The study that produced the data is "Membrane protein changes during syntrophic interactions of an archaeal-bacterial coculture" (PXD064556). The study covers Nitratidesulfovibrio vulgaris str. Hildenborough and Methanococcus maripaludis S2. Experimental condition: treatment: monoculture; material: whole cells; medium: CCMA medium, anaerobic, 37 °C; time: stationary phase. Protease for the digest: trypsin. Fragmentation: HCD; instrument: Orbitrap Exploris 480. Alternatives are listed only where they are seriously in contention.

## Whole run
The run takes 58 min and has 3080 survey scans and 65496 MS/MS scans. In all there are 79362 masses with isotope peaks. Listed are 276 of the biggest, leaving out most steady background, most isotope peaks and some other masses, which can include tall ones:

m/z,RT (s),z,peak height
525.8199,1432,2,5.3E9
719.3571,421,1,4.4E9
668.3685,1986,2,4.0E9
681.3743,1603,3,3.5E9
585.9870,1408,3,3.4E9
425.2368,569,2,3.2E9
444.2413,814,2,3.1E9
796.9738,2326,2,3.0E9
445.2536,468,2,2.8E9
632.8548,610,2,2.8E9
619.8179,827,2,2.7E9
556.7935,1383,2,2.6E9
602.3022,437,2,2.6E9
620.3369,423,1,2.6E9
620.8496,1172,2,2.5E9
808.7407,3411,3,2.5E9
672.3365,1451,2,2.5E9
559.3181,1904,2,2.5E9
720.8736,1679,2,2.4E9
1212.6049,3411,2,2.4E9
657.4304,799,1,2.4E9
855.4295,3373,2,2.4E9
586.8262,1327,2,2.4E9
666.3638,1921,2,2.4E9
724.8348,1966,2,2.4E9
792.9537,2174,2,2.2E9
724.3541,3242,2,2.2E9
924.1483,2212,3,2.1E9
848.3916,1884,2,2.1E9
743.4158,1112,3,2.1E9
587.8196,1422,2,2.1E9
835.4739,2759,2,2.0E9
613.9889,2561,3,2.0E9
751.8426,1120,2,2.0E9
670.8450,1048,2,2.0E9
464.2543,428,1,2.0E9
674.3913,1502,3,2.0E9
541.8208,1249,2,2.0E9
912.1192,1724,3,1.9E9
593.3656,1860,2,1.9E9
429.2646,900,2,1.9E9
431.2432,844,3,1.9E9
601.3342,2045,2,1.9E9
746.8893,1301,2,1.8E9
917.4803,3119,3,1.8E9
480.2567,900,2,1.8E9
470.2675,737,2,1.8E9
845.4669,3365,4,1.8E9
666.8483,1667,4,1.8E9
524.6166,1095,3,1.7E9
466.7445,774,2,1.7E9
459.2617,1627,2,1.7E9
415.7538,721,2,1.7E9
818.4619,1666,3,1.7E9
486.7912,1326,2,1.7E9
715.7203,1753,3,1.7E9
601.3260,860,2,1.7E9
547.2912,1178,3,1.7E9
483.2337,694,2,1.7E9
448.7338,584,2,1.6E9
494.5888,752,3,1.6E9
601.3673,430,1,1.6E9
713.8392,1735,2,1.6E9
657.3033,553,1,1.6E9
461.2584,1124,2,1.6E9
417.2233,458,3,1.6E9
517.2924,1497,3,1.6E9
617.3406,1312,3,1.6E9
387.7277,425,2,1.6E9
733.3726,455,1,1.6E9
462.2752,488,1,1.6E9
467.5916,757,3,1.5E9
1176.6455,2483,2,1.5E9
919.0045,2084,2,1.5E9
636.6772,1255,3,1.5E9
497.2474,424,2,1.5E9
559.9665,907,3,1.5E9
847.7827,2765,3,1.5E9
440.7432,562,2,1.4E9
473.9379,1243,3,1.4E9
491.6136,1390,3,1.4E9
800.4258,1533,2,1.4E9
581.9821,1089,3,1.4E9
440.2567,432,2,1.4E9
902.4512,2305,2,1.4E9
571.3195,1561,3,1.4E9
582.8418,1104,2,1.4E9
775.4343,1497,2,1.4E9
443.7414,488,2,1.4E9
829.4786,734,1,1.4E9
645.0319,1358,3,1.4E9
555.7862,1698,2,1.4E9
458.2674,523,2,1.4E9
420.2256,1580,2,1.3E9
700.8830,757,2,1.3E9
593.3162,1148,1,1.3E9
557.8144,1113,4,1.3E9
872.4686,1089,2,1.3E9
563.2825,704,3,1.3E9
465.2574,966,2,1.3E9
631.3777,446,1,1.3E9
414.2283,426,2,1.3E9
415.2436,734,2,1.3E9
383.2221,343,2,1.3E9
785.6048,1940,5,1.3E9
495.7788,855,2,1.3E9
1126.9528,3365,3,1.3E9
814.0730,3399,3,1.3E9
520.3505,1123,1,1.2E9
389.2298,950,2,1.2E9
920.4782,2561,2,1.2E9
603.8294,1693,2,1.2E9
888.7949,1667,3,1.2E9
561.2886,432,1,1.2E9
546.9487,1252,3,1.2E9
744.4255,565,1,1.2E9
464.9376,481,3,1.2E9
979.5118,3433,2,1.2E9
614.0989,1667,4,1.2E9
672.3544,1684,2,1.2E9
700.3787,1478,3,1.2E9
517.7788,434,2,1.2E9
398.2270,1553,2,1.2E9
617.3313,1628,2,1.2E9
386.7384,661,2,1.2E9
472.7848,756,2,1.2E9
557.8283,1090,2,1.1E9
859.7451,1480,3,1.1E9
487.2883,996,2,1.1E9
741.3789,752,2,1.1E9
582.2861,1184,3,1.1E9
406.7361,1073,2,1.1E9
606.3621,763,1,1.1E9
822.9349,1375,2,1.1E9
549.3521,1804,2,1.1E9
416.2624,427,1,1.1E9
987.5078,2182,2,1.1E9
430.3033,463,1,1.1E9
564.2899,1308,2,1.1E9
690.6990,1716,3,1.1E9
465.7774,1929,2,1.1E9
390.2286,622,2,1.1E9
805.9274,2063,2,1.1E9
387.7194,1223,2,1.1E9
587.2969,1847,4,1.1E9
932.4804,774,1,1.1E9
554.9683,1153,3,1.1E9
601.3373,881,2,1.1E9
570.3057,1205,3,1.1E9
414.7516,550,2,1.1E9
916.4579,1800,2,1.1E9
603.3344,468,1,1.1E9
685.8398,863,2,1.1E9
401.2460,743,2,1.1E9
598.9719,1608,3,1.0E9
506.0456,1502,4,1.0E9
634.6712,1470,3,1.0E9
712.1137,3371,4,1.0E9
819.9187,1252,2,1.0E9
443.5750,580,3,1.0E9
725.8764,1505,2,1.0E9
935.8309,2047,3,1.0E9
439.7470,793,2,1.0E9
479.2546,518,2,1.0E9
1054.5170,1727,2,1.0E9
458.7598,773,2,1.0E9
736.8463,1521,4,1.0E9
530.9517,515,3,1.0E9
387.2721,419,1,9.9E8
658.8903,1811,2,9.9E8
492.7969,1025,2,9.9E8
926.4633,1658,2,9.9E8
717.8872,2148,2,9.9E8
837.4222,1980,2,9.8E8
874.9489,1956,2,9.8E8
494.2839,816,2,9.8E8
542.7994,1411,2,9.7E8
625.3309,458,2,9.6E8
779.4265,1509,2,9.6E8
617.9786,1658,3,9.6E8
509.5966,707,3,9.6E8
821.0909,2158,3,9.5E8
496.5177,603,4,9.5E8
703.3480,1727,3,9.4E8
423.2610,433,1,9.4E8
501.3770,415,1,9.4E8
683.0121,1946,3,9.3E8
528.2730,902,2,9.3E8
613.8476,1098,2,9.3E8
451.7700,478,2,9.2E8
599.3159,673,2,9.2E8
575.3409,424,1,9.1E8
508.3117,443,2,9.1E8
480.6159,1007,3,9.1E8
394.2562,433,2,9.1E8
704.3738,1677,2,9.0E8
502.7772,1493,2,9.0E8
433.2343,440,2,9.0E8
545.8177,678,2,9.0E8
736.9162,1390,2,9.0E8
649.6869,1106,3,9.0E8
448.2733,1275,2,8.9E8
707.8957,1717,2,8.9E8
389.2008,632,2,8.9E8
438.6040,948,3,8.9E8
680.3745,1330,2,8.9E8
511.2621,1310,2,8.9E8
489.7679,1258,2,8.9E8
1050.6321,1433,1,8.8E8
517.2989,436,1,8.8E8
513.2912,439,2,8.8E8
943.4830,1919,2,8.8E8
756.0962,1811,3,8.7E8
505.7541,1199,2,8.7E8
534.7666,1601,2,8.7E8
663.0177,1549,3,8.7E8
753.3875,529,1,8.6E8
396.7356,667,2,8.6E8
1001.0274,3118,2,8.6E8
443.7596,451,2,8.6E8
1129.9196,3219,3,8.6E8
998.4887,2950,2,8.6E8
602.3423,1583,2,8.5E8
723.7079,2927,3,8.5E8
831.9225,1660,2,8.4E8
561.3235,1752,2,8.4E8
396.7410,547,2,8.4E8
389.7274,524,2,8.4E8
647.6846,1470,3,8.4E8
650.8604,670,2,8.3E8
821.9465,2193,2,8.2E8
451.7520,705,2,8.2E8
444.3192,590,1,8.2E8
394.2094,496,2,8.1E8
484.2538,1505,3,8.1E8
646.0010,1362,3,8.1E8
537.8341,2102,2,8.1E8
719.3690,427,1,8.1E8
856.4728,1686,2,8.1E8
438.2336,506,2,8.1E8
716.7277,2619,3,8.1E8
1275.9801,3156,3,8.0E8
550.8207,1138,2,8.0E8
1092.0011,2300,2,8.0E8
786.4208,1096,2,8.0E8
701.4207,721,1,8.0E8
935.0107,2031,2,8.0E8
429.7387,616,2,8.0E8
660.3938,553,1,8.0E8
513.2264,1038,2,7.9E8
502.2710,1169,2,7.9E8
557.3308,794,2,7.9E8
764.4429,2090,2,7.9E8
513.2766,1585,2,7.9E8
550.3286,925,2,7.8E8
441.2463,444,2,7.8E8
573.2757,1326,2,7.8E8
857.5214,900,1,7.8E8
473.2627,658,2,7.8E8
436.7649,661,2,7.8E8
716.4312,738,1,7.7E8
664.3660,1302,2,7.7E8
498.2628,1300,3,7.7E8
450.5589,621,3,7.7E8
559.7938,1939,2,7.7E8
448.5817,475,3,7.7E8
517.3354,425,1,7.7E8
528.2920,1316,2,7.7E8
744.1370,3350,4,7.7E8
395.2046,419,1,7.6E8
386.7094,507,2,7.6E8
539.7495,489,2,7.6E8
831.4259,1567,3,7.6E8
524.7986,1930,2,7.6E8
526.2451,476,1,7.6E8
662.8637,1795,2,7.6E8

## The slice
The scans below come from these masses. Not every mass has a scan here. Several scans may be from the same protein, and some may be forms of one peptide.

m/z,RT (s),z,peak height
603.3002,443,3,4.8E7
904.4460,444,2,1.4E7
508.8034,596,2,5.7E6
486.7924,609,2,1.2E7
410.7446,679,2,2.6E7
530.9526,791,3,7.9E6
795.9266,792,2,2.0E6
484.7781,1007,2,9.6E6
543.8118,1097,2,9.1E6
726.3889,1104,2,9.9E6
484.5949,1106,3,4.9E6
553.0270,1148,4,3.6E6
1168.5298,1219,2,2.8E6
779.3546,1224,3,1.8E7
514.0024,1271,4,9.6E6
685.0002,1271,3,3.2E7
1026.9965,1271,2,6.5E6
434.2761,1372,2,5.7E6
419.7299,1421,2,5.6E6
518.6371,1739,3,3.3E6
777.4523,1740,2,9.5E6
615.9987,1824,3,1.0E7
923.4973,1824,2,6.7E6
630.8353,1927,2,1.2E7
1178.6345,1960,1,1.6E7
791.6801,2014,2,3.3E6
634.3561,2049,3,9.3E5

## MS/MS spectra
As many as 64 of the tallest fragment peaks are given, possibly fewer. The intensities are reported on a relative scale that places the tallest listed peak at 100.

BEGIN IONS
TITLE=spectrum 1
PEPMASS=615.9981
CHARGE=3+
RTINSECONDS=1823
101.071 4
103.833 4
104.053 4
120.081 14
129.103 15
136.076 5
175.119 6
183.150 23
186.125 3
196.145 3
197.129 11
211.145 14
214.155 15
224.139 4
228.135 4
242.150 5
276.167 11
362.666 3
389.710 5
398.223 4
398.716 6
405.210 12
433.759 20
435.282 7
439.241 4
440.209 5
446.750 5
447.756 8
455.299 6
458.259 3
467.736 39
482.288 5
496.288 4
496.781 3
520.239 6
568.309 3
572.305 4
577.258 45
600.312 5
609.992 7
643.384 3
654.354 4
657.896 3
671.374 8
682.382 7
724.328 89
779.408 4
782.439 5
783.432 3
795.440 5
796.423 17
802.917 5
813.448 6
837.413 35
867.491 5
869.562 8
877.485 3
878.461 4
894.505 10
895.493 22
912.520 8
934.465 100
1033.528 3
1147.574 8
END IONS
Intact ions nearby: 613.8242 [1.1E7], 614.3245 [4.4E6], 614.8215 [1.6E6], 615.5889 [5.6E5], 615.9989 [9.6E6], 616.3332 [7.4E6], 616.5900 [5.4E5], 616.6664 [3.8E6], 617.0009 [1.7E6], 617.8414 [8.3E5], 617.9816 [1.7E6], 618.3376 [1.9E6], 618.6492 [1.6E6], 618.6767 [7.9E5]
Matches:
1) QLSEKINVPLFGDETR 99%
From: Signal recognition particle 54 kDa protein (srp54, Q6LX03)
Annotated peaks: 101.071 -> a1, 120.081 -> Imm-F, 175.119 -> y1, 183.150 -> internal PL-28, 197.129 -> internal VP, 211.145 -> internal PL, 214.155 -> a2, 224.139 -> b2-18, 228.135 -> internal IN, 242.150 -> b2, 276.167 -> y2, 362.666 -> y6(2+), 398.223 -> b7-18(2+), 398.716 -> b7-17(2+), 405.210 -> y3, 447.756 -> b8-18(2+), 455.299 -> internal KINV, 458.259 -> internal LSEK, 467.736 -> y8(2+), 496.288 -> b9-18(2+), 496.781 -> b9-17(2+), 520.239 -> y4, 568.309 -> b5-18, 577.258 -> y5, 609.992 -> prec-18(3+), 682.382 -> b6-17, 724.328 -> y6, 795.440 -> b7-18, 796.423 -> b7-17, 802.917 -> y14(2+), 813.448 -> b7, 837.413 -> y7, 894.505 -> b8-18, 895.493 -> b8-17, 912.520 -> b8, 934.465 -> y8, 1033.528 -> y9, 1147.574 -> y10

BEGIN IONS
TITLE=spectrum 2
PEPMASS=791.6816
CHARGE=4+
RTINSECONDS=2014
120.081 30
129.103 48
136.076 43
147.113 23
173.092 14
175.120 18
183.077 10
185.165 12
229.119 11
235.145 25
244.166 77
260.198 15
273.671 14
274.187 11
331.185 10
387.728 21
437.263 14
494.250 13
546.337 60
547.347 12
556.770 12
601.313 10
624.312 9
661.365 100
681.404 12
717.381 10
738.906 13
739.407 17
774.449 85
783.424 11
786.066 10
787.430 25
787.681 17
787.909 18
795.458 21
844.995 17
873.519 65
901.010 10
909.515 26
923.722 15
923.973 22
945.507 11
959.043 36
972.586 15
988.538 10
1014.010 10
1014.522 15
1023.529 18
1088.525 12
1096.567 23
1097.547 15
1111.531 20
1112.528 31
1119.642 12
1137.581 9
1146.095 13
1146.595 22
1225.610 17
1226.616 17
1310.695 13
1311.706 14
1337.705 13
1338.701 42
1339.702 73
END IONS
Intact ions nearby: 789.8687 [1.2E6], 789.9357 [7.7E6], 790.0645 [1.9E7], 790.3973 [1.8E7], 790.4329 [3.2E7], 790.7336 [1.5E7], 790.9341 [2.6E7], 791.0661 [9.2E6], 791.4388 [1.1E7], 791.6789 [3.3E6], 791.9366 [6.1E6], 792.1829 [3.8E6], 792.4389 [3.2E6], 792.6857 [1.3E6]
Matches: no reliable match

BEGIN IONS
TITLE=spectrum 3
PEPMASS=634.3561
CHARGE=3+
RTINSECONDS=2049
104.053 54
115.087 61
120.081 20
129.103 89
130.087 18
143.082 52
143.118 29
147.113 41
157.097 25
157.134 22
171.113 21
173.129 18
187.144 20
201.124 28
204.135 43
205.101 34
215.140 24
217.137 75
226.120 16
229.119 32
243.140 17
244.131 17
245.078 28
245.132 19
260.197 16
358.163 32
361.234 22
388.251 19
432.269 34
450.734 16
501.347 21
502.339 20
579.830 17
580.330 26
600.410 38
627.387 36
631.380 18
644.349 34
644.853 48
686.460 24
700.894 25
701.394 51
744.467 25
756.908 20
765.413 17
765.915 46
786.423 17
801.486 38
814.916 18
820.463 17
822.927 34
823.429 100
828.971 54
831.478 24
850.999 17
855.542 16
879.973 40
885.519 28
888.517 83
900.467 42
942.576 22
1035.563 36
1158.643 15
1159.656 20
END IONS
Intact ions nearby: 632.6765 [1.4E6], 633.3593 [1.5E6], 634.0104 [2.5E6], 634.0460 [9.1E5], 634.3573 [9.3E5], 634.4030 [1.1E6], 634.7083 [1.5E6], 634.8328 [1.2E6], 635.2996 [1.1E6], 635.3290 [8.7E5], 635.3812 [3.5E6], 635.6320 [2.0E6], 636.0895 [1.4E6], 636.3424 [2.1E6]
Matches:
1) MLDKLGQNLSDALNKLK 99%
From: Signal recognition particle 54 kDa protein (srp54, Q6LX03)
Annotated peaks: 104.053 -> Imm-M, 129.103 -> y1-18, 130.087 -> y1-17, 147.113 -> y1, 217.137 -> a2, 245.132 -> b2, 260.197 -> y2, 450.734 -> b8(2+), 502.339 -> y4, 686.460 -> y6, 786.423 -> b7, 801.486 -> y7, 820.463 -> y15-17(2+), 828.971 -> y15(2+), 885.519 -> y16(2+), 888.517 -> y8, 900.467 -> b8

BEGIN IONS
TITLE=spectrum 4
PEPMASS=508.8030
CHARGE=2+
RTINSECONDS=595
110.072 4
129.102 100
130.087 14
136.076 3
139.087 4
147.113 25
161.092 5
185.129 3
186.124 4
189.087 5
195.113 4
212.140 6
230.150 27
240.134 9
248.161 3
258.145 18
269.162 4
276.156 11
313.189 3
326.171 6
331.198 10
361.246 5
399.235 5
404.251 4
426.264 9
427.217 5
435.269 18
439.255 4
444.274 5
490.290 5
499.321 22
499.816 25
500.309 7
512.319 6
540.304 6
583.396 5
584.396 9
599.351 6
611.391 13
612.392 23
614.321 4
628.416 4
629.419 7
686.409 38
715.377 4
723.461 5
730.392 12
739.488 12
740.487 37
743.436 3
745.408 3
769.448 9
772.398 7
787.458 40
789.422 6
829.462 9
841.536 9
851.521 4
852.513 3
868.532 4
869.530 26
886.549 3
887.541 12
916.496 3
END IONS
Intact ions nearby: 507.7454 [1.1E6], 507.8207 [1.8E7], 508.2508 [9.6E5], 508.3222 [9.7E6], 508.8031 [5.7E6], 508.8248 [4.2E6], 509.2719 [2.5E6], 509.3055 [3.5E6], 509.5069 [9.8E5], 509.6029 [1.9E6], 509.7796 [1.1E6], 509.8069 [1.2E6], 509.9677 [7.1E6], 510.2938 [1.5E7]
Matches:
1) TKTPVEITK 99%
From: Signal recognition particle 54 kDa protein (srp54, Q6LX03)
Annotated peaks: 129.102 -> y1-18, 130.087 -> y1-17, 147.113 -> y1, 212.140 -> b2-18, 230.150 -> b2, 248.161 -> y2, 313.189 -> b3-18, 326.171 -> internal PVE, 331.198 -> b3, 361.246 -> y3, 427.217 -> internal TPVE, 439.255 -> internal PVEI, 490.290 -> y4, 540.304 -> internal PVEIT, 686.409 -> y6, 769.448 -> b7, 787.458 -> y7
Likely also present: RLELVKEK (2+), giving 276.156 -> y2, 399.235 -> b3, 404.251 -> y3, 512.319 -> b4, 611.391 -> b5, 739.488 -> b6, 868.532 -> b7

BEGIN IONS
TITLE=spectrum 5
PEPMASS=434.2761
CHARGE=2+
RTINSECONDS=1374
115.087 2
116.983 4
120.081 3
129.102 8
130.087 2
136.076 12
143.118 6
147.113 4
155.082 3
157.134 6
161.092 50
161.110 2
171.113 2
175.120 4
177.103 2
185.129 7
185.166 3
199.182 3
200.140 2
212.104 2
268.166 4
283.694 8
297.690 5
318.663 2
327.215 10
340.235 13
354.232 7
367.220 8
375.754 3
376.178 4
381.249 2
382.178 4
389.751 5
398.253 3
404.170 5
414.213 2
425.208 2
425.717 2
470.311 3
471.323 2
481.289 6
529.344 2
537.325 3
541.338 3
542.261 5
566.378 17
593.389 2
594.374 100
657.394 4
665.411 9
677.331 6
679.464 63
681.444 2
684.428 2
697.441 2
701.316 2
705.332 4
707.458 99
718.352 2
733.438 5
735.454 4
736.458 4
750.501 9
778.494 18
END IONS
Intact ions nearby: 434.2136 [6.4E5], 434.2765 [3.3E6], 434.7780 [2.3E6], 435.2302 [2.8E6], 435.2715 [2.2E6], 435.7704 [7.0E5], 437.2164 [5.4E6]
Matches:
1) GLRPGLIAA 98%
From: Signal recognition particle 54 kDa protein (srp54, Q6LX03)
Annotated peaks: 143.118 -> a2, 155.082 -> internal PG, 157.134 -> internal IA-28, 161.092 -> y2, 171.113 -> b2, 185.129 -> internal IA, 268.166 -> internal PGL, 297.690 -> b6(2+), 327.215 -> b3, 354.232 -> b7(2+), 381.249 -> internal PGLI, 389.751 -> b8(2+), 481.289 -> b5, 541.338 -> y6, 566.378 -> a6, 594.374 -> b6, 679.464 -> a7, 697.441 -> y7, 707.458 -> b7, 750.501 -> a8, 778.494 -> b8

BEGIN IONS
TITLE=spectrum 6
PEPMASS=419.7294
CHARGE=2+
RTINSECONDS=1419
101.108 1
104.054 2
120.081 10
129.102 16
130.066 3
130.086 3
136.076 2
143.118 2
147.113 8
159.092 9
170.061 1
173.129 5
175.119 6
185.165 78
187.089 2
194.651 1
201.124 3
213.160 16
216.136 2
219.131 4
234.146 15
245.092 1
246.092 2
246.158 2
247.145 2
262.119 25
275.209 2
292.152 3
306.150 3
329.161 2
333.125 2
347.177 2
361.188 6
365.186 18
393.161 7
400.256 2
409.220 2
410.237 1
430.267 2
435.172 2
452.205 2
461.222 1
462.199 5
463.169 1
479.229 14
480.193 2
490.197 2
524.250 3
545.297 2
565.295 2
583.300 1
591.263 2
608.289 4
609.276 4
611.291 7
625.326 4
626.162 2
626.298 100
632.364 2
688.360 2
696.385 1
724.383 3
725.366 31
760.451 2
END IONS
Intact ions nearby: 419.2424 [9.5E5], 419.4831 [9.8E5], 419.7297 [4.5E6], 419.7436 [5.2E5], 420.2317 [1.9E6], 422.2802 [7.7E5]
Matches:
1) LVFNMSK 99%
From: Signal recognition particle 54 kDa protein (srp54, Q6LX03)
Annotated peaks: 101.108 -> Imm-K, 104.054 -> Imm-M, 120.081 -> Imm-F, 129.102 -> y1-18, 130.086 -> y1-17, 147.113 -> y1, 185.165 -> a2, 213.160 -> b2, 216.136 -> y2-18, 234.146 -> y2, 246.092 -> internal NM, 247.145 -> internal VF, 262.119 -> internal FN, 333.125 -> internal NMS, 347.177 -> y3-18, 361.188 -> internal VFN, 365.186 -> y3, 393.161 -> internal FNM, 461.222 -> y4-18, 462.199 -> y4-17, 479.229 -> y4, 480.193 -> internal FNMS, 608.289 -> y5-18, 609.276 -> y5-17, 626.298 -> y5, 725.366 -> y6

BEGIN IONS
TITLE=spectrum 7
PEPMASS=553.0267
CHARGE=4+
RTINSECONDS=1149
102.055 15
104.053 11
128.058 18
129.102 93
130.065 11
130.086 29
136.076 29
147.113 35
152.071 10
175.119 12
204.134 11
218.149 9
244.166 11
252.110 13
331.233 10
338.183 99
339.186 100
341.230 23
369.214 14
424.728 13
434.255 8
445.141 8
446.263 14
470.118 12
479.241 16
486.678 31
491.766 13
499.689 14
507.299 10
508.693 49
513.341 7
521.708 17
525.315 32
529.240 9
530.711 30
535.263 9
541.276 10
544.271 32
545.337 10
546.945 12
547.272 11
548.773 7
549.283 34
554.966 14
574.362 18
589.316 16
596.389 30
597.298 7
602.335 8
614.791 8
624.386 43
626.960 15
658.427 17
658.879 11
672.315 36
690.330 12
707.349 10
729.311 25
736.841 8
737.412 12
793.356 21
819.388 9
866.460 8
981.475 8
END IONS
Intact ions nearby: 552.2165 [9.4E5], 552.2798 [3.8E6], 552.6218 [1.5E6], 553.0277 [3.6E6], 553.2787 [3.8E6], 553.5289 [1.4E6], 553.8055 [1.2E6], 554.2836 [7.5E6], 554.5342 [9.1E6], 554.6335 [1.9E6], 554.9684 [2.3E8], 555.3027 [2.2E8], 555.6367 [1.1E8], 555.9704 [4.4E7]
Matches:
1) RIAPSVKDDDMDEYKDLAK 99%
From: CDC48 cell division cycle protein family member (MMP0176, Q6M0U2)
Annotated peaks: 102.055 -> Imm-E, 104.053 -> Imm-M, 129.102 -> y1-18, 130.086 -> y1-17, 136.076 -> Imm-Y, 147.113 -> y1, 218.149 -> y2, 331.233 -> y3, 341.230 -> b3, 369.214 -> y6(2+), 424.728 -> y7-18(2+), 434.255 -> b8(2+), 446.263 -> y4, 491.766 -> b9(2+), 507.299 -> b5-18, 525.315 -> b5, 529.240 -> y13(3+), 548.773 -> prec-17(4+), 549.283 -> b10(2+), 574.362 -> y5, 596.389 -> a6, 624.386 -> b6, 626.960 -> b16(3+), 672.315 -> b12(2+), 729.311 -> y12(2+), 736.841 -> b13(2+), 737.412 -> y6, 793.356 -> y13(2+), 866.460 -> y7, 981.475 -> y8

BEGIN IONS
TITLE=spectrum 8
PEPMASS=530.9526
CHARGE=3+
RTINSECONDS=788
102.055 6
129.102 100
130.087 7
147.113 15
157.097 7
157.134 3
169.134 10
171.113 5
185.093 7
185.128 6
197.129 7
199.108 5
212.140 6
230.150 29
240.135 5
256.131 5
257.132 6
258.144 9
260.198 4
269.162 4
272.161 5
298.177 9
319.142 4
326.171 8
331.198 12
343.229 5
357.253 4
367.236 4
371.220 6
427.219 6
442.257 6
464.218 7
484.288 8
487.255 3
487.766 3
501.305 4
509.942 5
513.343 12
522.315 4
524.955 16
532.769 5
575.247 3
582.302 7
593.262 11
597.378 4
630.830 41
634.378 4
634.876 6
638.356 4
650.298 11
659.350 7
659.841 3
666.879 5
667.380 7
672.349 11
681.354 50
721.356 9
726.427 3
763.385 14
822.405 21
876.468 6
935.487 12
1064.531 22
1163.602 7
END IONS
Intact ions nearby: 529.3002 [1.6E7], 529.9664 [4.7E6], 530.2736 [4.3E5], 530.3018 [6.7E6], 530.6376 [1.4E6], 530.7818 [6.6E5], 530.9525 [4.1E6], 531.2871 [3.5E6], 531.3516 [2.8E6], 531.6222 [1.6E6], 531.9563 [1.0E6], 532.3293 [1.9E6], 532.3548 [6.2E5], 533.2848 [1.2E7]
Against scan 4, the neutral mass is about 574.24 Da heavier. Recurring here: scan 4's b2, b3 and y1. Moved by the same mass: that scan's y2 to 822.405 (y7 here), y3 to 935.487 (y8 here), y4 to 1064.531 (y9 here).
Matches:
1) TKTPVEITKEGMEK 99%
From: Signal recognition particle 54 kDa protein (srp54, Q6LX03)
Annotated peaks: 102.055 -> Imm-E, 129.102 -> y1-18, 130.087 -> y1-17, 147.113 -> y1, 157.097 -> b3-18(2+), 169.134 -> internal PV-28, 171.113 -> internal TP-28, 197.129 -> internal PV, 199.108 -> internal TP, 212.140 -> b2-18, 230.150 -> b2, 258.144 -> y2-18, 298.177 -> internal TPV, 326.171 -> internal PVE, 331.198 -> b3, 427.219 -> internal TPVE, 464.218 -> y4, 532.769 -> y9(2+), 575.247 -> y5-18, 582.302 -> y10(2+), 593.262 -> y5, 630.830 -> y11(2+), 638.356 -> b6-18, 672.349 -> y12-18(2+), 681.354 -> y12(2+), 721.356 -> y6, 822.405 -> y7, 935.487 -> y8, 1064.531 -> y9, 1163.602 -> y10

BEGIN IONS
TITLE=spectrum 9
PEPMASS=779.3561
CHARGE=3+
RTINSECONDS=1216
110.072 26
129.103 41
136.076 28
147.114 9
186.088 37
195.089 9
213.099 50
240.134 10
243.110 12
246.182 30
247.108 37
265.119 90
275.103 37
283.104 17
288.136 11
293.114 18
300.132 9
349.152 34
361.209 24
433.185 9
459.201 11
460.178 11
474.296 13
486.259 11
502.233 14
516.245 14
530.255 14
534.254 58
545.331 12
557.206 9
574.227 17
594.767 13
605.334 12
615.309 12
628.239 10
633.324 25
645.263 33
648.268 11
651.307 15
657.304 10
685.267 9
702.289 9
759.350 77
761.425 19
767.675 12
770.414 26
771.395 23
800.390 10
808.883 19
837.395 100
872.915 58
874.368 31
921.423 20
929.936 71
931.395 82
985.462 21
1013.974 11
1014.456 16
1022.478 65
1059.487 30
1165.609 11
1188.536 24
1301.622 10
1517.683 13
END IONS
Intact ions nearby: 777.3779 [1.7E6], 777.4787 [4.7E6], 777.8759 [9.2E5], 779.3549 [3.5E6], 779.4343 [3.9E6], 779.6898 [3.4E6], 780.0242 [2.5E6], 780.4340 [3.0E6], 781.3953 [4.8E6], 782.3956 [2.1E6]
Matches:
1) EYGQNAGVSEIEKGPENTGYHG 99%
From: CDC48 cell division cycle protein family member (MMP0176, Q6M0U2)
Annotated peaks: 110.072 -> Imm-H, 136.076 -> Imm-Y, 186.088 -> internal GQ, 195.089 -> y2-18, 213.099 -> y2, 243.110 -> internal QN, 265.119 -> a2, 275.103 -> b2-18, 293.114 -> b2, 300.132 -> internal GQN, 349.152 -> internal YGQ, 433.185 -> y4, 459.201 -> internal TGYH, 460.178 -> b4-18, 530.255 -> y10(2+), 574.227 -> b5-18, 594.767 -> y11(2+), 645.263 -> b6-18, 648.268 -> y6, 651.307 -> y12(2+), 702.289 -> b7-18, 759.350 -> y14(2+), 808.883 -> y15(2+), 837.395 -> y16(2+), 872.915 -> y17(2+), 874.368 -> y8, 921.423 -> y18-17(2+), 929.936 -> y18(2+), 931.395 -> y9, 985.462 -> y19-17(2+), 1013.974 -> y20-17(2+), 1022.478 -> y20(2+), 1059.487 -> y10, 1188.536 -> y11, 1301.622 -> y12, 1517.683 -> y14

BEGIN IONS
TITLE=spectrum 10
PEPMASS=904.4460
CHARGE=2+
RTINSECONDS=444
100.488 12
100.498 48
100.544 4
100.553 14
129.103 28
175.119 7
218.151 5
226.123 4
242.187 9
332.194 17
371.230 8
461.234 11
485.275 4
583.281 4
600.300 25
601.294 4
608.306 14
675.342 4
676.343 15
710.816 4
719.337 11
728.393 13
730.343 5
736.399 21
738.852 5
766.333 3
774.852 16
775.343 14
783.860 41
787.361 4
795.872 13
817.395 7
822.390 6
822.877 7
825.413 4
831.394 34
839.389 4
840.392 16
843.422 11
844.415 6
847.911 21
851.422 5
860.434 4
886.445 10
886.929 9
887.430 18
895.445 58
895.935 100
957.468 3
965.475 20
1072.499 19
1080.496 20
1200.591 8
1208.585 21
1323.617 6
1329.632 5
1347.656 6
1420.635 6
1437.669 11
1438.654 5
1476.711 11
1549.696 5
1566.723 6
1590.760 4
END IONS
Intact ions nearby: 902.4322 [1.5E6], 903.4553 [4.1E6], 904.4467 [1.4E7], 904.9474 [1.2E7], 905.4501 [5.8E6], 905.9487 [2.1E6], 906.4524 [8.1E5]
Matches:
1) LKENDKDNDKFENAK 99%
From: Stress-response A/B barrel domain-containing protein (MMP0887, Q6LYV0)
Annotated peaks: 129.103 -> y1-18, 218.151 -> y2, 242.187 -> b2, 332.194 -> y3, 371.230 -> b3, 461.234 -> y4, 485.275 -> b4, 583.281 -> b5-17, 600.300 -> b5, 608.306 -> y5, 710.816 -> y12-17(2+), 719.337 -> y12(2+), 728.393 -> b6, 730.343 -> b12-17(2+), 736.399 -> y6, 738.852 -> b12(2+), 774.852 -> y13-18(2+), 775.343 -> y13-17(2+), 783.860 -> y13(2+), 787.361 -> b13-17(2+), 795.872 -> b13(2+), 822.390 -> b14-18(2+), 822.877 -> b14-17(2+), 825.413 -> b7-18, 831.394 -> b14(2+), 839.389 -> y14-17(2+), 843.422 -> b7, 847.911 -> y14(2+), 851.422 -> y7, 895.445 -> prec-18(2+), 895.935 -> prec-17(2+), 957.468 -> b8, 965.475 -> y8, 1072.499 -> b9, 1080.496 -> y9, 1200.591 -> b10, 1208.585 -> y10, 1323.617 -> y11, 1329.632 -> b11-18, 1347.656 -> b11, 1420.635 -> y12-17, 1437.669 -> y12, 1476.711 -> b12, 1549.696 -> y13-17, 1566.723 -> y13, 1590.760 -> b13

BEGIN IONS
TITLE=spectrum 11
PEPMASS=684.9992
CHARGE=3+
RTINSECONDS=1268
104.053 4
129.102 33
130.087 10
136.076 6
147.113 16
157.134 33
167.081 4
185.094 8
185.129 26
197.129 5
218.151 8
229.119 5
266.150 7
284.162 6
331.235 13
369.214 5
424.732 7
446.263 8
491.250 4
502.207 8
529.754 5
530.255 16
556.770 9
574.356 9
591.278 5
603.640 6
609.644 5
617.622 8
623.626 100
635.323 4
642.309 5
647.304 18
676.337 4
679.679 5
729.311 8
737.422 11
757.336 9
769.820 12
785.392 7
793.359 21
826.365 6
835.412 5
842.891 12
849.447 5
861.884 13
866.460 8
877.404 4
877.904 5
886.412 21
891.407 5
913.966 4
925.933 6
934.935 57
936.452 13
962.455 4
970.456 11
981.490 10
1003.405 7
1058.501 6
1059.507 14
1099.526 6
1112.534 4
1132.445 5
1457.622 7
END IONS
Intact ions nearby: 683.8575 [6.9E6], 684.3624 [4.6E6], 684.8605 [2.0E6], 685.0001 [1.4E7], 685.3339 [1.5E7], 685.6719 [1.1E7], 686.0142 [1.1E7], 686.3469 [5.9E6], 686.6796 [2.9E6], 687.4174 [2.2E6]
Compared with scan 7, the neutral mass is about 156.10 Da lighter. Recurring here: that scan's y3, y4, y5, y6, y7, y8, y12(2+) and y13(2+). Shifted by that mass: that scan's b3 to 185.129 (b2 here), b5 to 369.214 (b4 here).
Matches:
1) IAPSVKDDDMDEYKDLAK 99%
From: CDC48 cell division cycle protein family member (MMP0176, Q6M0U2)
Annotated peaks: 104.053 -> Imm-M, 129.102 -> y1-18, 130.087 -> y1-17, 136.076 -> Imm-Y, 147.113 -> y1, 157.134 -> a2, 167.081 -> internal PS-18, 185.094 -> internal PS, 185.129 -> b2, 218.151 -> y2, 229.119 -> internal DL, 266.150 -> internal PSV-18, 284.162 -> internal PSV, 331.235 -> y3, 369.214 -> b4, 424.732 -> y7-18(2+), 446.263 -> y4, 491.250 -> y8(2+), 556.770 -> y9(2+), 574.356 -> y5, 591.278 -> y15(3+), 623.626 -> y16(3+), 642.309 -> internal PSVKDD, 647.304 -> y17(3+), 729.311 -> y12(2+), 737.422 -> y6, 793.359 -> y13(2+), 842.891 -> y14(2+), 861.884 -> b15(2+), 866.460 -> y7, 877.404 -> y15-18(2+), 877.904 -> y15-17(2+), 886.412 -> y15(2+), 925.933 -> y16-18(2+), 934.935 -> y16(2+), 970.456 -> y17(2+), 981.490 -> y8, 1112.534 -> y9, 1457.622 -> y12

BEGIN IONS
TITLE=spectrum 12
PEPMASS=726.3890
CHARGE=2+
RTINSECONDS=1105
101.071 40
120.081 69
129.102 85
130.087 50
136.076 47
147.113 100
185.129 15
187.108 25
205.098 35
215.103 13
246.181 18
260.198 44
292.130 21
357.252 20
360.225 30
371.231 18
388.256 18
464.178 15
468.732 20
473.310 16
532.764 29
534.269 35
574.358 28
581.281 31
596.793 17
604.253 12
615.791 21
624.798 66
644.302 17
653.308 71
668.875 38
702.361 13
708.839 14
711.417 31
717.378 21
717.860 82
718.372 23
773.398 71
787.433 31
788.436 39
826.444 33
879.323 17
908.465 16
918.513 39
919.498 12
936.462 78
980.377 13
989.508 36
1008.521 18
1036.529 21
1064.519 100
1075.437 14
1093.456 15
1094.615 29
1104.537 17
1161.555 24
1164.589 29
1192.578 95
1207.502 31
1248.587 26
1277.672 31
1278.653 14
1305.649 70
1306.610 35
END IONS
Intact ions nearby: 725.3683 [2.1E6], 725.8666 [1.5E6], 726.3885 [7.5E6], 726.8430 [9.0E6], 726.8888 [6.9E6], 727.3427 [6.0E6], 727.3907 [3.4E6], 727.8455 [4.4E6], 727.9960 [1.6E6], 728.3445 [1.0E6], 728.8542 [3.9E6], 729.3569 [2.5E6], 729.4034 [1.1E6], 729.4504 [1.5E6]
Matches:
1) DVYRPAAYQQLK 99%
From: Signal recognition particle 54 kDa protein (srp54, Q6LX03)
Annotated peaks: 101.071 -> Imm-Q, 129.102 -> y1-18, 130.087 -> y1-17, 136.076 -> Imm-Y, 147.113 -> y1, 187.108 -> a2, 215.103 -> b2, 260.198 -> y2, 292.130 -> internal YQ, 371.231 -> y3-17, 388.256 -> y3, 468.732 -> b8(2+), 532.764 -> b9(2+), 534.269 -> b4, 596.793 -> b10(2+), 668.875 -> y11(2+), 702.361 -> b6, 717.378 -> prec-18(2+), 773.398 -> b7, 908.465 -> a8, 918.513 -> y8, 936.462 -> b8, 1036.529 -> a9, 1064.519 -> b9, 1164.589 -> a10, 1192.578 -> b10

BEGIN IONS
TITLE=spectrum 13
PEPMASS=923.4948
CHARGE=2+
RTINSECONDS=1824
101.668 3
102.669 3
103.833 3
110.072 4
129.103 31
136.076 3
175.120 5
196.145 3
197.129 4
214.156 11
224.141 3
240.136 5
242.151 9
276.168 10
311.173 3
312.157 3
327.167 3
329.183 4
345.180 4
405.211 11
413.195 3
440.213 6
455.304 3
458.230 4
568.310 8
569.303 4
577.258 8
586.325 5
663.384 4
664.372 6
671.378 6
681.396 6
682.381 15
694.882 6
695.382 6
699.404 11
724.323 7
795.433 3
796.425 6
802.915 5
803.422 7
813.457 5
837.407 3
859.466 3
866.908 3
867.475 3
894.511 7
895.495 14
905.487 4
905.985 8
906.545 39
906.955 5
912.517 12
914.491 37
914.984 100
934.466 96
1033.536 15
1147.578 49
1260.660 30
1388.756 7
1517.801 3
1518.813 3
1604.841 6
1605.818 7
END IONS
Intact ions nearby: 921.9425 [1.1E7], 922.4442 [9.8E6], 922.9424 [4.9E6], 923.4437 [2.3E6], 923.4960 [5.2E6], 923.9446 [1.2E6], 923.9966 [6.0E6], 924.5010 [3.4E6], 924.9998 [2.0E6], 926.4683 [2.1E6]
The same neutral mass as scan 1, in a different charge state and at about the same time. The peaks in common include that scan's y3, y5, y6, y7, y8, y9, y10 and y14(2+).
Matches:
1) QLSEKINVPLFGDETR 99%
From: Signal recognition particle 54 kDa protein (srp54, Q6LX03)
Annotated peaks: 175.120 -> y1, 197.129 -> internal VP, 214.156 -> a2, 224.141 -> b2-18, 242.151 -> b2, 276.168 -> y2, 311.173 -> b3-18, 312.157 -> b3-17, 327.167 -> internal SEK-18, 329.183 -> b3, 345.180 -> internal SEK, 405.211 -> y3, 440.213 -> b4-18, 458.230 -> b4, 568.310 -> b5-18, 577.258 -> y5, 586.325 -> b5, 681.396 -> b6-18, 682.381 -> b6-17, 694.882 -> y12(2+), 695.382 -> y12(2+) isotope, 699.404 -> b6, 724.323 -> y6, 795.433 -> b7-18, 796.425 -> b7-17, 802.915 -> y14(2+), 803.422 -> y14(2+) isotope, 813.457 -> b7, 837.407 -> y7, 859.466 -> y15(2+), 894.511 -> b8-18, 895.495 -> b8-17, 912.517 -> b8, 914.491 -> prec-18(2+), 914.984 -> prec-17(2+), 934.466 -> y8, 1033.536 -> y9, 1147.578 -> y10, 1260.660 -> y11, 1388.756 -> y12, 1517.801 -> y13, 1518.813 -> y13 isotope, 1604.841 -> y14

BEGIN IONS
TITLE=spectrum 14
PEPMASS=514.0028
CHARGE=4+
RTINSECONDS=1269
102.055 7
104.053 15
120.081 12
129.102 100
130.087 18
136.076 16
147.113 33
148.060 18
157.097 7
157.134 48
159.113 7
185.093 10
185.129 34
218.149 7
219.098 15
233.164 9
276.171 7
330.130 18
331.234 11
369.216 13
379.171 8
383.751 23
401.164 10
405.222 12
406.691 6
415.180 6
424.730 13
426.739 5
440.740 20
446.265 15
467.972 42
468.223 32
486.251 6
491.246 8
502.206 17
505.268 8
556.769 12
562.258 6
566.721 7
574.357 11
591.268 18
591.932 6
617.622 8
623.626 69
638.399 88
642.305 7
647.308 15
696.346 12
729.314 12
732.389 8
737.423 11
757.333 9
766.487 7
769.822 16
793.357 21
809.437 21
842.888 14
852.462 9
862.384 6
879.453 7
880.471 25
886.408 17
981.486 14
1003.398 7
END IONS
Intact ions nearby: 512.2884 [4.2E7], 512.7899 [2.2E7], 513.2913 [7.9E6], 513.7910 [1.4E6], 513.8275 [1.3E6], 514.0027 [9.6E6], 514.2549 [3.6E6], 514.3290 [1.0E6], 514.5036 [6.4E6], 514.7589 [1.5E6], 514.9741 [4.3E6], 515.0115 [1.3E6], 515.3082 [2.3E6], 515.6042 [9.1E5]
Same neutral mass as scan 11, at another charge and at about the same time. Shared peaks include that scan's y9(2+), y12(2+), y13(2+), y14(2+), y15(2+), y15(3+), y16(3+) and y17(3+).
Matches:
1) IAPSVKDDDMDEYKDLAK 99%
From: CDC48 cell division cycle protein family member (MMP0176, Q6M0U2)
Annotated peaks: 102.055 -> Imm-E, 104.053 -> Imm-M, 129.102 -> y1-18, 130.087 -> y1-17, 136.076 -> Imm-Y, 147.113 -> y1, 157.097 -> internal PS-28, 157.134 -> a2, 185.093 -> internal PS, 185.129 -> b2, 218.149 -> y2, 331.234 -> y3, 369.216 -> b4, 424.730 -> y7-18(2+), 446.265 -> y4, 467.972 -> y16(4+), 468.223 -> y16(4+) isotope, 491.246 -> y8(2+), 556.769 -> y9(2+), 562.258 -> y14(3+), 574.357 -> y5, 591.268 -> y15(3+), 623.626 -> y16(3+), 647.308 -> y17(3+), 729.314 -> y12(2+), 737.423 -> y6, 793.357 -> y13(2+), 842.888 -> y14(2+), 886.408 -> y15(2+), 981.486 -> y8

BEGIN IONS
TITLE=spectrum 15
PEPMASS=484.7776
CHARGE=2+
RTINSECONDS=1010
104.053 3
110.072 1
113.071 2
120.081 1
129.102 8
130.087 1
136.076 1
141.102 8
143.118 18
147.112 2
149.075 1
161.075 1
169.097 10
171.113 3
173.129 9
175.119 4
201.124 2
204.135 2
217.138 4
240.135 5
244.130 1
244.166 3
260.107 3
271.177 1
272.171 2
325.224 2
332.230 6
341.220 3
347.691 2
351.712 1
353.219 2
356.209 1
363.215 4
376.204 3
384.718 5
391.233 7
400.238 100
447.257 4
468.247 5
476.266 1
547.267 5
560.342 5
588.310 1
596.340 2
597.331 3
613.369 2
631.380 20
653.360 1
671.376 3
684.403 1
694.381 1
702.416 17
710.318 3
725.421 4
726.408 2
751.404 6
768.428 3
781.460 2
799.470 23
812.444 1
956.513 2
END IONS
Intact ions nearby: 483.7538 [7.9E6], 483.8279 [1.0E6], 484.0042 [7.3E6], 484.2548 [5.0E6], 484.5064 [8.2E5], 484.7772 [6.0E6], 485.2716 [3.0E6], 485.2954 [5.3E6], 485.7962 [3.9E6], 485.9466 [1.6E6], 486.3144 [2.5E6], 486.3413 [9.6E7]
Matches: none found

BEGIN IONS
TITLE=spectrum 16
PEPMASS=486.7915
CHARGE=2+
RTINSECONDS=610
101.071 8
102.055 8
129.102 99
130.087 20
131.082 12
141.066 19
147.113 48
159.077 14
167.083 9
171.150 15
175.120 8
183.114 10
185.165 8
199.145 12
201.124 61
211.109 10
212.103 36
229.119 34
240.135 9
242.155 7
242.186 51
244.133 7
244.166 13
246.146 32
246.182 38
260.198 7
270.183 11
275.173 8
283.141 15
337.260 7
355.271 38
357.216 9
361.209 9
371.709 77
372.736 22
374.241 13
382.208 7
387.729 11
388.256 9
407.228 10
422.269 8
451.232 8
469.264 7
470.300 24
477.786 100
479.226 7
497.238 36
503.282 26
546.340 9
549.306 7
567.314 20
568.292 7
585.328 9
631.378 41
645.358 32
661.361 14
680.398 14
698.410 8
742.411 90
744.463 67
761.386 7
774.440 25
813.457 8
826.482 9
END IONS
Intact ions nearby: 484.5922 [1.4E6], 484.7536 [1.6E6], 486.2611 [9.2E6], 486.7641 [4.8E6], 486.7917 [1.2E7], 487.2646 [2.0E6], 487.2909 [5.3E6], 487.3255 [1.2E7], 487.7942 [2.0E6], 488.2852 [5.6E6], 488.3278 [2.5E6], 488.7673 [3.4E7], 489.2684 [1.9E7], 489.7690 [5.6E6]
Matches:
1) EVIKDIQK 99%
From: Signal recognition particle 54 kDa protein (srp54, Q6LX03)
Annotated peaks: 101.071 -> Imm-Q, 102.055 -> a1, 129.102 -> y1-18, 130.087 -> y1-17, 147.113 -> y1, 201.124 -> a2, 211.109 -> b2-18, 229.119 -> b2, 275.173 -> y2, 357.216 -> internal IKD, 372.736 -> y6(2+), 388.256 -> y3, 422.269 -> y7(2+), 470.300 -> b4, 477.786 -> prec-18(2+), 503.282 -> y4, 567.314 -> b5-18, 568.292 -> b5-17, 585.328 -> b5, 631.378 -> y5, 680.398 -> b6-18, 698.410 -> b6, 744.463 -> y6

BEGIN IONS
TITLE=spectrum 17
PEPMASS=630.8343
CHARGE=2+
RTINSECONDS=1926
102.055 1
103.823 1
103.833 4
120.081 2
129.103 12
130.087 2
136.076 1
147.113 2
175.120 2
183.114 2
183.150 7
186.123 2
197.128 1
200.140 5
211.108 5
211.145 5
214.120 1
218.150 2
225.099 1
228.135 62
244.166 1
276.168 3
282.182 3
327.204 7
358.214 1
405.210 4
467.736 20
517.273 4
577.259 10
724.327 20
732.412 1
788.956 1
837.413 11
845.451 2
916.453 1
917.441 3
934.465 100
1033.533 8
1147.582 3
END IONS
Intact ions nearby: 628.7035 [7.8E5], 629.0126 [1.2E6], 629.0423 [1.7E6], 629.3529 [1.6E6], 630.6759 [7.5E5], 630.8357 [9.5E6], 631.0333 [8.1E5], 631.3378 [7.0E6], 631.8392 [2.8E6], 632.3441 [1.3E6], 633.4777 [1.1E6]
Relative to scan 1, the neutral mass is about 585.32 Da lighter. Recurring here: scan 1's y3, y5, y6, y7, y8, y8(2+), y9 and y10. Moved by the same mass: scan 1's b7 to 228.135 (b2 here), b8 to 327.204 (b3 here).
Matches:
1) INVPLFGDETR 99%
From: Signal recognition particle 54 kDa protein (srp54, Q6LX03)
Annotated peaks: 102.055 -> Imm-E, 120.081 -> Imm-F, 175.120 -> y1, 183.150 -> internal PL-28, 186.123 -> internal NV-28, 197.128 -> internal VP, 200.140 -> a2, 211.108 -> b2-17, 211.145 -> internal PL, 214.120 -> internal NV, 228.135 -> b2, 276.168 -> y2, 327.204 -> b3, 358.214 -> internal PLF, 405.210 -> y3, 467.736 -> y8(2+), 517.273 -> y9(2+), 577.259 -> y5, 724.327 -> y6, 837.413 -> y7, 916.453 -> y8-18, 917.441 -> y8-17, 934.465 -> y8, 1033.533 -> y9, 1147.582 -> y10

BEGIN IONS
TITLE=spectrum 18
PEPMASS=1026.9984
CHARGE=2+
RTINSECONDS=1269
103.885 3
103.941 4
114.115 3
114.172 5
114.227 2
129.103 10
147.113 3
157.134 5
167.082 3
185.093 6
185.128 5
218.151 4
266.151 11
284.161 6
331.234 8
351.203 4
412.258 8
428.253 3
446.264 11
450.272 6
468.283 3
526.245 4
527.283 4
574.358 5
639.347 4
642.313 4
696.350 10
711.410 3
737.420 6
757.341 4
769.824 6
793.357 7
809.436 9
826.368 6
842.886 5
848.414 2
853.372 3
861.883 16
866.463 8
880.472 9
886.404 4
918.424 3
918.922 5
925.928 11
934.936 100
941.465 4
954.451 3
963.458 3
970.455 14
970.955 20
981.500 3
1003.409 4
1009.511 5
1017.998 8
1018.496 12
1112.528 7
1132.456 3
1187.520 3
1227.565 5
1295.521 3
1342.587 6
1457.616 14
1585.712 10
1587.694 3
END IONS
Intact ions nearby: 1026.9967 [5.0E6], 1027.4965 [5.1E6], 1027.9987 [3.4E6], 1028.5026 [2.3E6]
The same neutral mass as scan 14, at another charge and at about the same time. Shared peaks include scan 14's y3, y4, y5, y6, y8, y13(2+), y14(2+) and y15(2+).
Matches:
1) IAPSVKDDDMDEYKDLAK 99%
From: CDC48 cell division cycle protein family member (MMP0176, Q6M0U2)
Annotated peaks: 129.103 -> y1-18, 147.113 -> y1, 157.134 -> a2, 167.082 -> internal PS-18, 185.093 -> internal PS, 185.128 -> b2, 218.151 -> y2, 266.151 -> internal PSV-18, 284.161 -> internal PSV, 331.234 -> y3, 351.203 -> b4-18, 412.258 -> internal PSVK, 428.253 -> y4-18, 446.264 -> y4, 450.272 -> b5-18, 468.283 -> b5, 527.283 -> internal PSVKD, 574.358 -> y5, 642.313 -> internal PSVKDD, 711.410 -> b7, 737.420 -> y6, 793.357 -> y13(2+), 842.886 -> y14(2+), 853.372 -> b15-17(2+), 861.883 -> b15(2+), 866.463 -> y7, 886.404 -> y15(2+), 918.424 -> b16(2+), 918.922 -> b16(2+) isotope, 925.928 -> y16-18(2+), 934.936 -> y16(2+), 941.465 -> b9, 970.455 -> y17(2+), 970.955 -> y17(2+) isotope, 981.500 -> y8, 1017.998 -> prec-18(2+), 1018.496 -> prec-18(2+) isotope, 1112.528 -> y9, 1187.520 -> b11, 1227.565 -> y10, 1342.587 -> y11, 1457.616 -> y12, 1585.712 -> y13

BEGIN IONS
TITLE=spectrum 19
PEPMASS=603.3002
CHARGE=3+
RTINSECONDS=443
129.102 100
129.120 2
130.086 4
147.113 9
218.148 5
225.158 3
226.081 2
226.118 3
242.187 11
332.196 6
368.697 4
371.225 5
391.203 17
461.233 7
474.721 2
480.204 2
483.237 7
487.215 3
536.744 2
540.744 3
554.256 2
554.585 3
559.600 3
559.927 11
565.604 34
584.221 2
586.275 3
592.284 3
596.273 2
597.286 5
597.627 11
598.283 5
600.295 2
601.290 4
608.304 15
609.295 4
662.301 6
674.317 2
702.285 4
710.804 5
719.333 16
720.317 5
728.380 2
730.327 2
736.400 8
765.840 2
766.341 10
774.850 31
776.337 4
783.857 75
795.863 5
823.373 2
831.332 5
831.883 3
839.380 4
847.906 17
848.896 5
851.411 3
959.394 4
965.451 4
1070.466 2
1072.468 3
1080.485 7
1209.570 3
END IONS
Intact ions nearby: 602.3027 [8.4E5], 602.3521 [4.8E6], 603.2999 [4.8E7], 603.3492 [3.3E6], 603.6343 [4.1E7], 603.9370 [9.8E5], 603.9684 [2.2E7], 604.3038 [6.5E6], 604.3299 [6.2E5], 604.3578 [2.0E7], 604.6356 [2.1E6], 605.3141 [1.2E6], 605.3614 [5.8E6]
The same neutral mass as scan 10, in a different charge state and at about the same time. Recurring here: scan 10's y4, y5, y6, y7, y9, y12(2+), y13(2+) and y14(2+).
Matches:
1) LKENDKDNDKFENAK 99%
From: Stress-response A/B barrel domain-containing protein (MMP0887, Q6LYV0)
Annotated peaks: 129.102 -> y1-18, 130.086 -> y1-17, 147.113 -> y1, 218.148 -> y2, 225.158 -> b2-17, 242.187 -> b2, 332.196 -> y3, 368.697 -> y6(2+), 371.225 -> b3, 461.233 -> y4, 474.721 -> y8-17(2+), 483.237 -> y8(2+), 487.215 -> internal KEND, 536.744 -> b9(2+), 540.744 -> y9(2+), 565.604 -> y14(3+), 592.284 -> b10-17(2+), 596.273 -> y10-17(2+), 597.286 -> prec-18(3+), 597.627 -> prec-17(3+), 600.295 -> b5, 608.304 -> y5, 662.301 -> y11(2+), 674.317 -> b11(2+), 710.804 -> y12-17(2+), 719.333 -> y12(2+), 728.380 -> b6, 730.327 -> b12-17(2+), 736.400 -> y6, 774.850 -> y13-18(2+), 783.857 -> y13(2+), 795.863 -> b13(2+), 839.380 -> y14-17(2+), 847.906 -> y14(2+), 851.411 -> y7, 965.451 -> y8, 1072.468 -> b9, 1080.485 -> y9

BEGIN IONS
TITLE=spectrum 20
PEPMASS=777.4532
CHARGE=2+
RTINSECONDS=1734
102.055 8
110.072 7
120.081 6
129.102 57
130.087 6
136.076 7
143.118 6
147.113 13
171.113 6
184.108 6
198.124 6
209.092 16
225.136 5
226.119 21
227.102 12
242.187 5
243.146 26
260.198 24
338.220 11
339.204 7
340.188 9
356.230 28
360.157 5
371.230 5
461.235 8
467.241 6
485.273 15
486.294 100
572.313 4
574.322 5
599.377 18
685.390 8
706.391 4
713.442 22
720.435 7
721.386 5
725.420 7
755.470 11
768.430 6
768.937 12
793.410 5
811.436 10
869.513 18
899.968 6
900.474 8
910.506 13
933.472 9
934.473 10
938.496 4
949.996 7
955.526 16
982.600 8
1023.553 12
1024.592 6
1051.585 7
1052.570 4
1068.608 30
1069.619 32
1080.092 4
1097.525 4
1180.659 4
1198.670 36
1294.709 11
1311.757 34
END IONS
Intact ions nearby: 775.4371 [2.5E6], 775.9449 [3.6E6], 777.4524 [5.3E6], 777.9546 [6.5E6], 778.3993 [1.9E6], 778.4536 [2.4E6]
Matches:
1) NKLESLNGVIPEIK 99%
From: Stress-response A/B barrel domain-containing protein (MMP0887, Q6LYV0)
Annotated peaks: 102.055 -> Imm-E, 129.102 -> y1-18, 130.087 -> y1-17, 147.113 -> y1, 209.092 -> internal PE-18, 225.136 -> b2-18, 226.119 -> b2-17, 227.102 -> internal PE, 242.187 -> y2-18, 243.146 -> b2, 260.198 -> y2, 338.220 -> b3-18, 339.204 -> b3-17, 340.188 -> internal IPE, 356.230 -> b3, 371.230 -> y3-18, 485.273 -> b4, 486.294 -> y4, 599.377 -> y5, 685.390 -> b6, 720.435 -> y13(2+), 755.470 -> y7, 768.937 -> prec-17(2+), 869.513 -> y8, 938.496 -> b9-17, 955.526 -> b9, 982.600 -> y9, 1051.585 -> b10-17, 1068.608 -> b10, 1069.619 -> y10, 1180.659 -> y11-18, 1198.670 -> y11, 1294.709 -> b12, 1311.757 -> y12

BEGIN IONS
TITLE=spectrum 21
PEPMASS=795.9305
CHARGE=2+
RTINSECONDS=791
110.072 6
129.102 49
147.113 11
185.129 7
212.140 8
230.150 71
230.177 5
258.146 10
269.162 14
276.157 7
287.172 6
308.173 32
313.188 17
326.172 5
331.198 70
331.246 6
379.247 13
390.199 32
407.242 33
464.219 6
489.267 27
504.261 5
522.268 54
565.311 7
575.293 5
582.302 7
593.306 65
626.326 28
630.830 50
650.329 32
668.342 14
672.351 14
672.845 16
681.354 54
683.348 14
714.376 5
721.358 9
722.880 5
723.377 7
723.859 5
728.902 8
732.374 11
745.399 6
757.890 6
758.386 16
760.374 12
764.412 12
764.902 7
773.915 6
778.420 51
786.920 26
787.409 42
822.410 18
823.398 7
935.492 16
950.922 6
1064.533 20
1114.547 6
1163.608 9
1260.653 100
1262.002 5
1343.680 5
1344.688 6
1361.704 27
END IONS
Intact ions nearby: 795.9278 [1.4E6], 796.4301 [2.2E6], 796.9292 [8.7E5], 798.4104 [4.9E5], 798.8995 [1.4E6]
The same neutral mass as scan 8, at another charge and at about the same time. The peaks in common include scan 8's y6, y7, y8, y9, y10, y10(2+), y11(2+) and y12(2+).
Matches:
1) TKTPVEITKEGMEK 99%
From: Signal recognition particle 54 kDa protein (srp54, Q6LX03)
Annotated peaks: 129.102 -> y1-18, 147.113 -> y1, 212.140 -> b2-18, 230.150 -> b2, 258.146 -> y2-18, 276.157 -> y2, 313.188 -> b3-18, 326.172 -> internal PVE, 331.198 -> b3, 464.219 -> y4, 582.302 -> y10(2+), 630.830 -> y11(2+), 672.351 -> y12-18(2+), 672.845 -> y12-17(2+), 681.354 -> y12(2+), 721.358 -> y6, 722.880 -> b13(2+), 723.377 -> b13(2+) isotope, 745.399 -> y13(2+), 786.920 -> prec-18(2+), 787.409 -> prec-17(2+), 822.410 -> y7, 935.492 -> y8, 1064.533 -> y9, 1163.608 -> y10, 1260.653 -> y11, 1343.680 -> y12-18, 1344.688 -> y12-17, 1361.704 -> y12

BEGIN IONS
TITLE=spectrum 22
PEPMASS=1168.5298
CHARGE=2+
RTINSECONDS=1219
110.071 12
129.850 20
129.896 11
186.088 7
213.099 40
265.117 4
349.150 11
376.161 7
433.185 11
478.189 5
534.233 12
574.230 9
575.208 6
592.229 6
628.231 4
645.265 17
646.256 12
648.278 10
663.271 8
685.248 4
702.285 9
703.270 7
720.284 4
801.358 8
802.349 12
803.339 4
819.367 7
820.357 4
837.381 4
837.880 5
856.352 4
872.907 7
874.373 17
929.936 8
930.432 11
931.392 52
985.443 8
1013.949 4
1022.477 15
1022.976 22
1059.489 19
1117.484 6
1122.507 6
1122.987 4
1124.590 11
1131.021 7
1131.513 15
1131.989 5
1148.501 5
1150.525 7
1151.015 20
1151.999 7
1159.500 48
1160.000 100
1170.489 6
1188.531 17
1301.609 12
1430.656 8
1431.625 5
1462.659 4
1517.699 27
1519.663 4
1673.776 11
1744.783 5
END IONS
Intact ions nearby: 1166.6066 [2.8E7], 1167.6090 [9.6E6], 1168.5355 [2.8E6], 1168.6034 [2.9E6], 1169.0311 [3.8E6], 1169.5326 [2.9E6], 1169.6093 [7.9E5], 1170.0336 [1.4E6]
The same neutral mass as scan 9, at another charge and at about the same time. The peaks in common include scan 9's y10, y11, y12, y14, y16(2+), y17(2+), y18(2+) and y20(2+).
Matches:
1) EYGQNAGVSEIEKGPENTGYHG 99%
From: CDC48 cell division cycle protein family member (MMP0176, Q6M0U2)
Annotated peaks: 110.071 -> Imm-H, 186.088 -> internal GQ, 213.099 -> y2, 265.117 -> a2, 349.150 -> internal YGQ, 376.161 -> y3, 433.185 -> y4, 478.189 -> b4, 534.233 -> y5, 574.230 -> b5-18, 575.208 -> b5-17, 592.229 -> b5, 645.265 -> b6-18, 646.256 -> b6-17, 648.278 -> y6, 663.271 -> b6, 702.285 -> b7-18, 703.270 -> b7-17, 720.284 -> b7, 801.358 -> b8-18, 802.349 -> b8-17, 819.367 -> b8, 837.381 -> y16(2+), 837.880 -> y16(2+) isotope, 856.352 -> y8-18, 872.907 -> y17(2+), 874.373 -> y8, 929.936 -> y18(2+), 930.432 -> y18(2+) isotope, 931.392 -> y9, 985.443 -> y19-17(2+), 1013.949 -> y20-17(2+), 1022.477 -> y20(2+), 1022.976 -> y20(2+) isotope, 1059.489 -> y10, 1122.507 -> b21-17(2+), 1131.021 -> b21(2+), 1131.513 -> b11-17, 1148.501 -> b11, 1159.500 -> prec-18(2+), 1160.000 -> prec-17(2+), 1188.531 -> y11, 1301.609 -> y12, 1430.656 -> y13, 1462.659 -> b14, 1517.699 -> y14, 1673.776 -> y16, 1744.783 -> y17

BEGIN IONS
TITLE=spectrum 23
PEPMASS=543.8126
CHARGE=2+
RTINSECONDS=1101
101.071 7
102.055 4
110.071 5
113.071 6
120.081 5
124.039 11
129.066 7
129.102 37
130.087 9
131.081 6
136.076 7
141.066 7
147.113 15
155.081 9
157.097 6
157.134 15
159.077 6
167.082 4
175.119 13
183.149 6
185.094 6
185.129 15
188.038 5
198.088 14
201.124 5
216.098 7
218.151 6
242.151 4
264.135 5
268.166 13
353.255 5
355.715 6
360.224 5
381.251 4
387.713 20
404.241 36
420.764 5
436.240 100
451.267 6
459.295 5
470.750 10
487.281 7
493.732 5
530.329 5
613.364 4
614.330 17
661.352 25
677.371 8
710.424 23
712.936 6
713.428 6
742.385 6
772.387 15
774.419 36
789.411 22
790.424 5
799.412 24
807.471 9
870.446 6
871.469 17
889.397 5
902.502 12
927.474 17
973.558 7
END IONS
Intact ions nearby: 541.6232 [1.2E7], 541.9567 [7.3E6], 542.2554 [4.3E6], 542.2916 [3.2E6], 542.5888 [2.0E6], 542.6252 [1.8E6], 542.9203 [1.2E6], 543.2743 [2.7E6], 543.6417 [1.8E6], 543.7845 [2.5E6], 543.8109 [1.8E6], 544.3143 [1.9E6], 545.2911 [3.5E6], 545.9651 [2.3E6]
Matches:
1) ALIQSDVNVK 98%
From: Signal recognition particle 54 kDa protein (srp54, Q6LX03)
Annotated peaks: 101.071 -> Imm-Q, 129.102 -> y1-18, 130.087 -> y1-17, 147.113 -> y1, 157.134 -> a2, 185.129 -> b2, 360.224 -> y3, 459.295 -> y4, 661.352 -> y6, 772.387 -> y7-17, 789.411 -> y7, 902.502 -> y8

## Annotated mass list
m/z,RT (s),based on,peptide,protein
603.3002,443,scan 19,LKENDKDNDKFENAK,Stress-response A/B barrel domain-containing protein (Q6LYV0)
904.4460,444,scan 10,LKENDKDNDKFENAK,Stress-response A/B barrel domain-containing protein (Q6LYV0)
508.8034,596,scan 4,TKTPVEITK,srp54
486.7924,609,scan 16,EVIKDIQK,srp54
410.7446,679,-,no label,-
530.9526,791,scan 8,TKTPVEITKEGMEK,srp54
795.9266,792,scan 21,TKTPVEITKEGMEK,srp54
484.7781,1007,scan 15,no label,-
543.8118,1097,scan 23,ALIQSDVNVK,srp54
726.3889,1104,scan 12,DVYRPAAYQQLK,srp54
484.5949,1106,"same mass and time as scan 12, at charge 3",DVYRPAAYQQLK,srp54
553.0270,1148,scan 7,RIAPSVKDDDMDEYKDLAK,CDC48 cell division cycle protein family member (Q6M0U2)
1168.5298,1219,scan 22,EYGQNAGVSEIEKGPENTGYHG,CDC48 cell division cycle protein family member (Q6M0U2)
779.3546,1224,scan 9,EYGQNAGVSEIEKGPENTGYHG,CDC48 cell division cycle protein family member (Q6M0U2)
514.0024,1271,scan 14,IAPSVKDDDMDEYKDLAK,CDC48 cell division cycle protein family member (Q6M0U2)
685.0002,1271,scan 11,IAPSVKDDDMDEYKDLAK,CDC48 cell division cycle protein family member (Q6M0U2)
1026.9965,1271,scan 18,IAPSVKDDDMDEYKDLAK,CDC48 cell division cycle protein family member (Q6M0U2)
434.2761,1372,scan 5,GLRPGLIAA,srp54
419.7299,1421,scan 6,LVFNMSK,srp54
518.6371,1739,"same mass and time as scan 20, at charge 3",NKLESLNGVIPEIK,Stress-response A/B barrel domain-containing protein (Q6LYV0)
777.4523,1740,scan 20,NKLESLNGVIPEIK,Stress-response A/B barrel domain-containing protein (Q6LYV0)
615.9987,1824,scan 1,QLSEKINVPLFGDETR,srp54
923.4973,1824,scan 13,QLSEKINVPLFGDETR,srp54
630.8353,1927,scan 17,INVPLFGDETR,srp54
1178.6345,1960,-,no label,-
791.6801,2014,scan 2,no label,-
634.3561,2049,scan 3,MLDKLGQNLSDALNKLK,srp54

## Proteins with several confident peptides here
- Scans 1, 3, 4, 5, 6, 8, 12, 13, 16, 17, 21 and 23: 10 peptides of Signal recognition particle 54 kDa protein (srp54, Q6LX03). These scans cover residues 1-17, 29-53 and 128-178 of its 450 residues.
- Scans 7, 9, 11, 14, 18 and 22: 3 peptides of CDC48 cell division cycle protein family member (MMP0176, Q6M0U2). These scans cover residues 748-788 of its 788 residues.
- Scans 10, 19 and 20: 2 peptides of Stress-response A/B barrel domain-containing protein (MMP0887, Q6LYV0). These scans cover residues 10-24 and 28-41 of its 100 residues.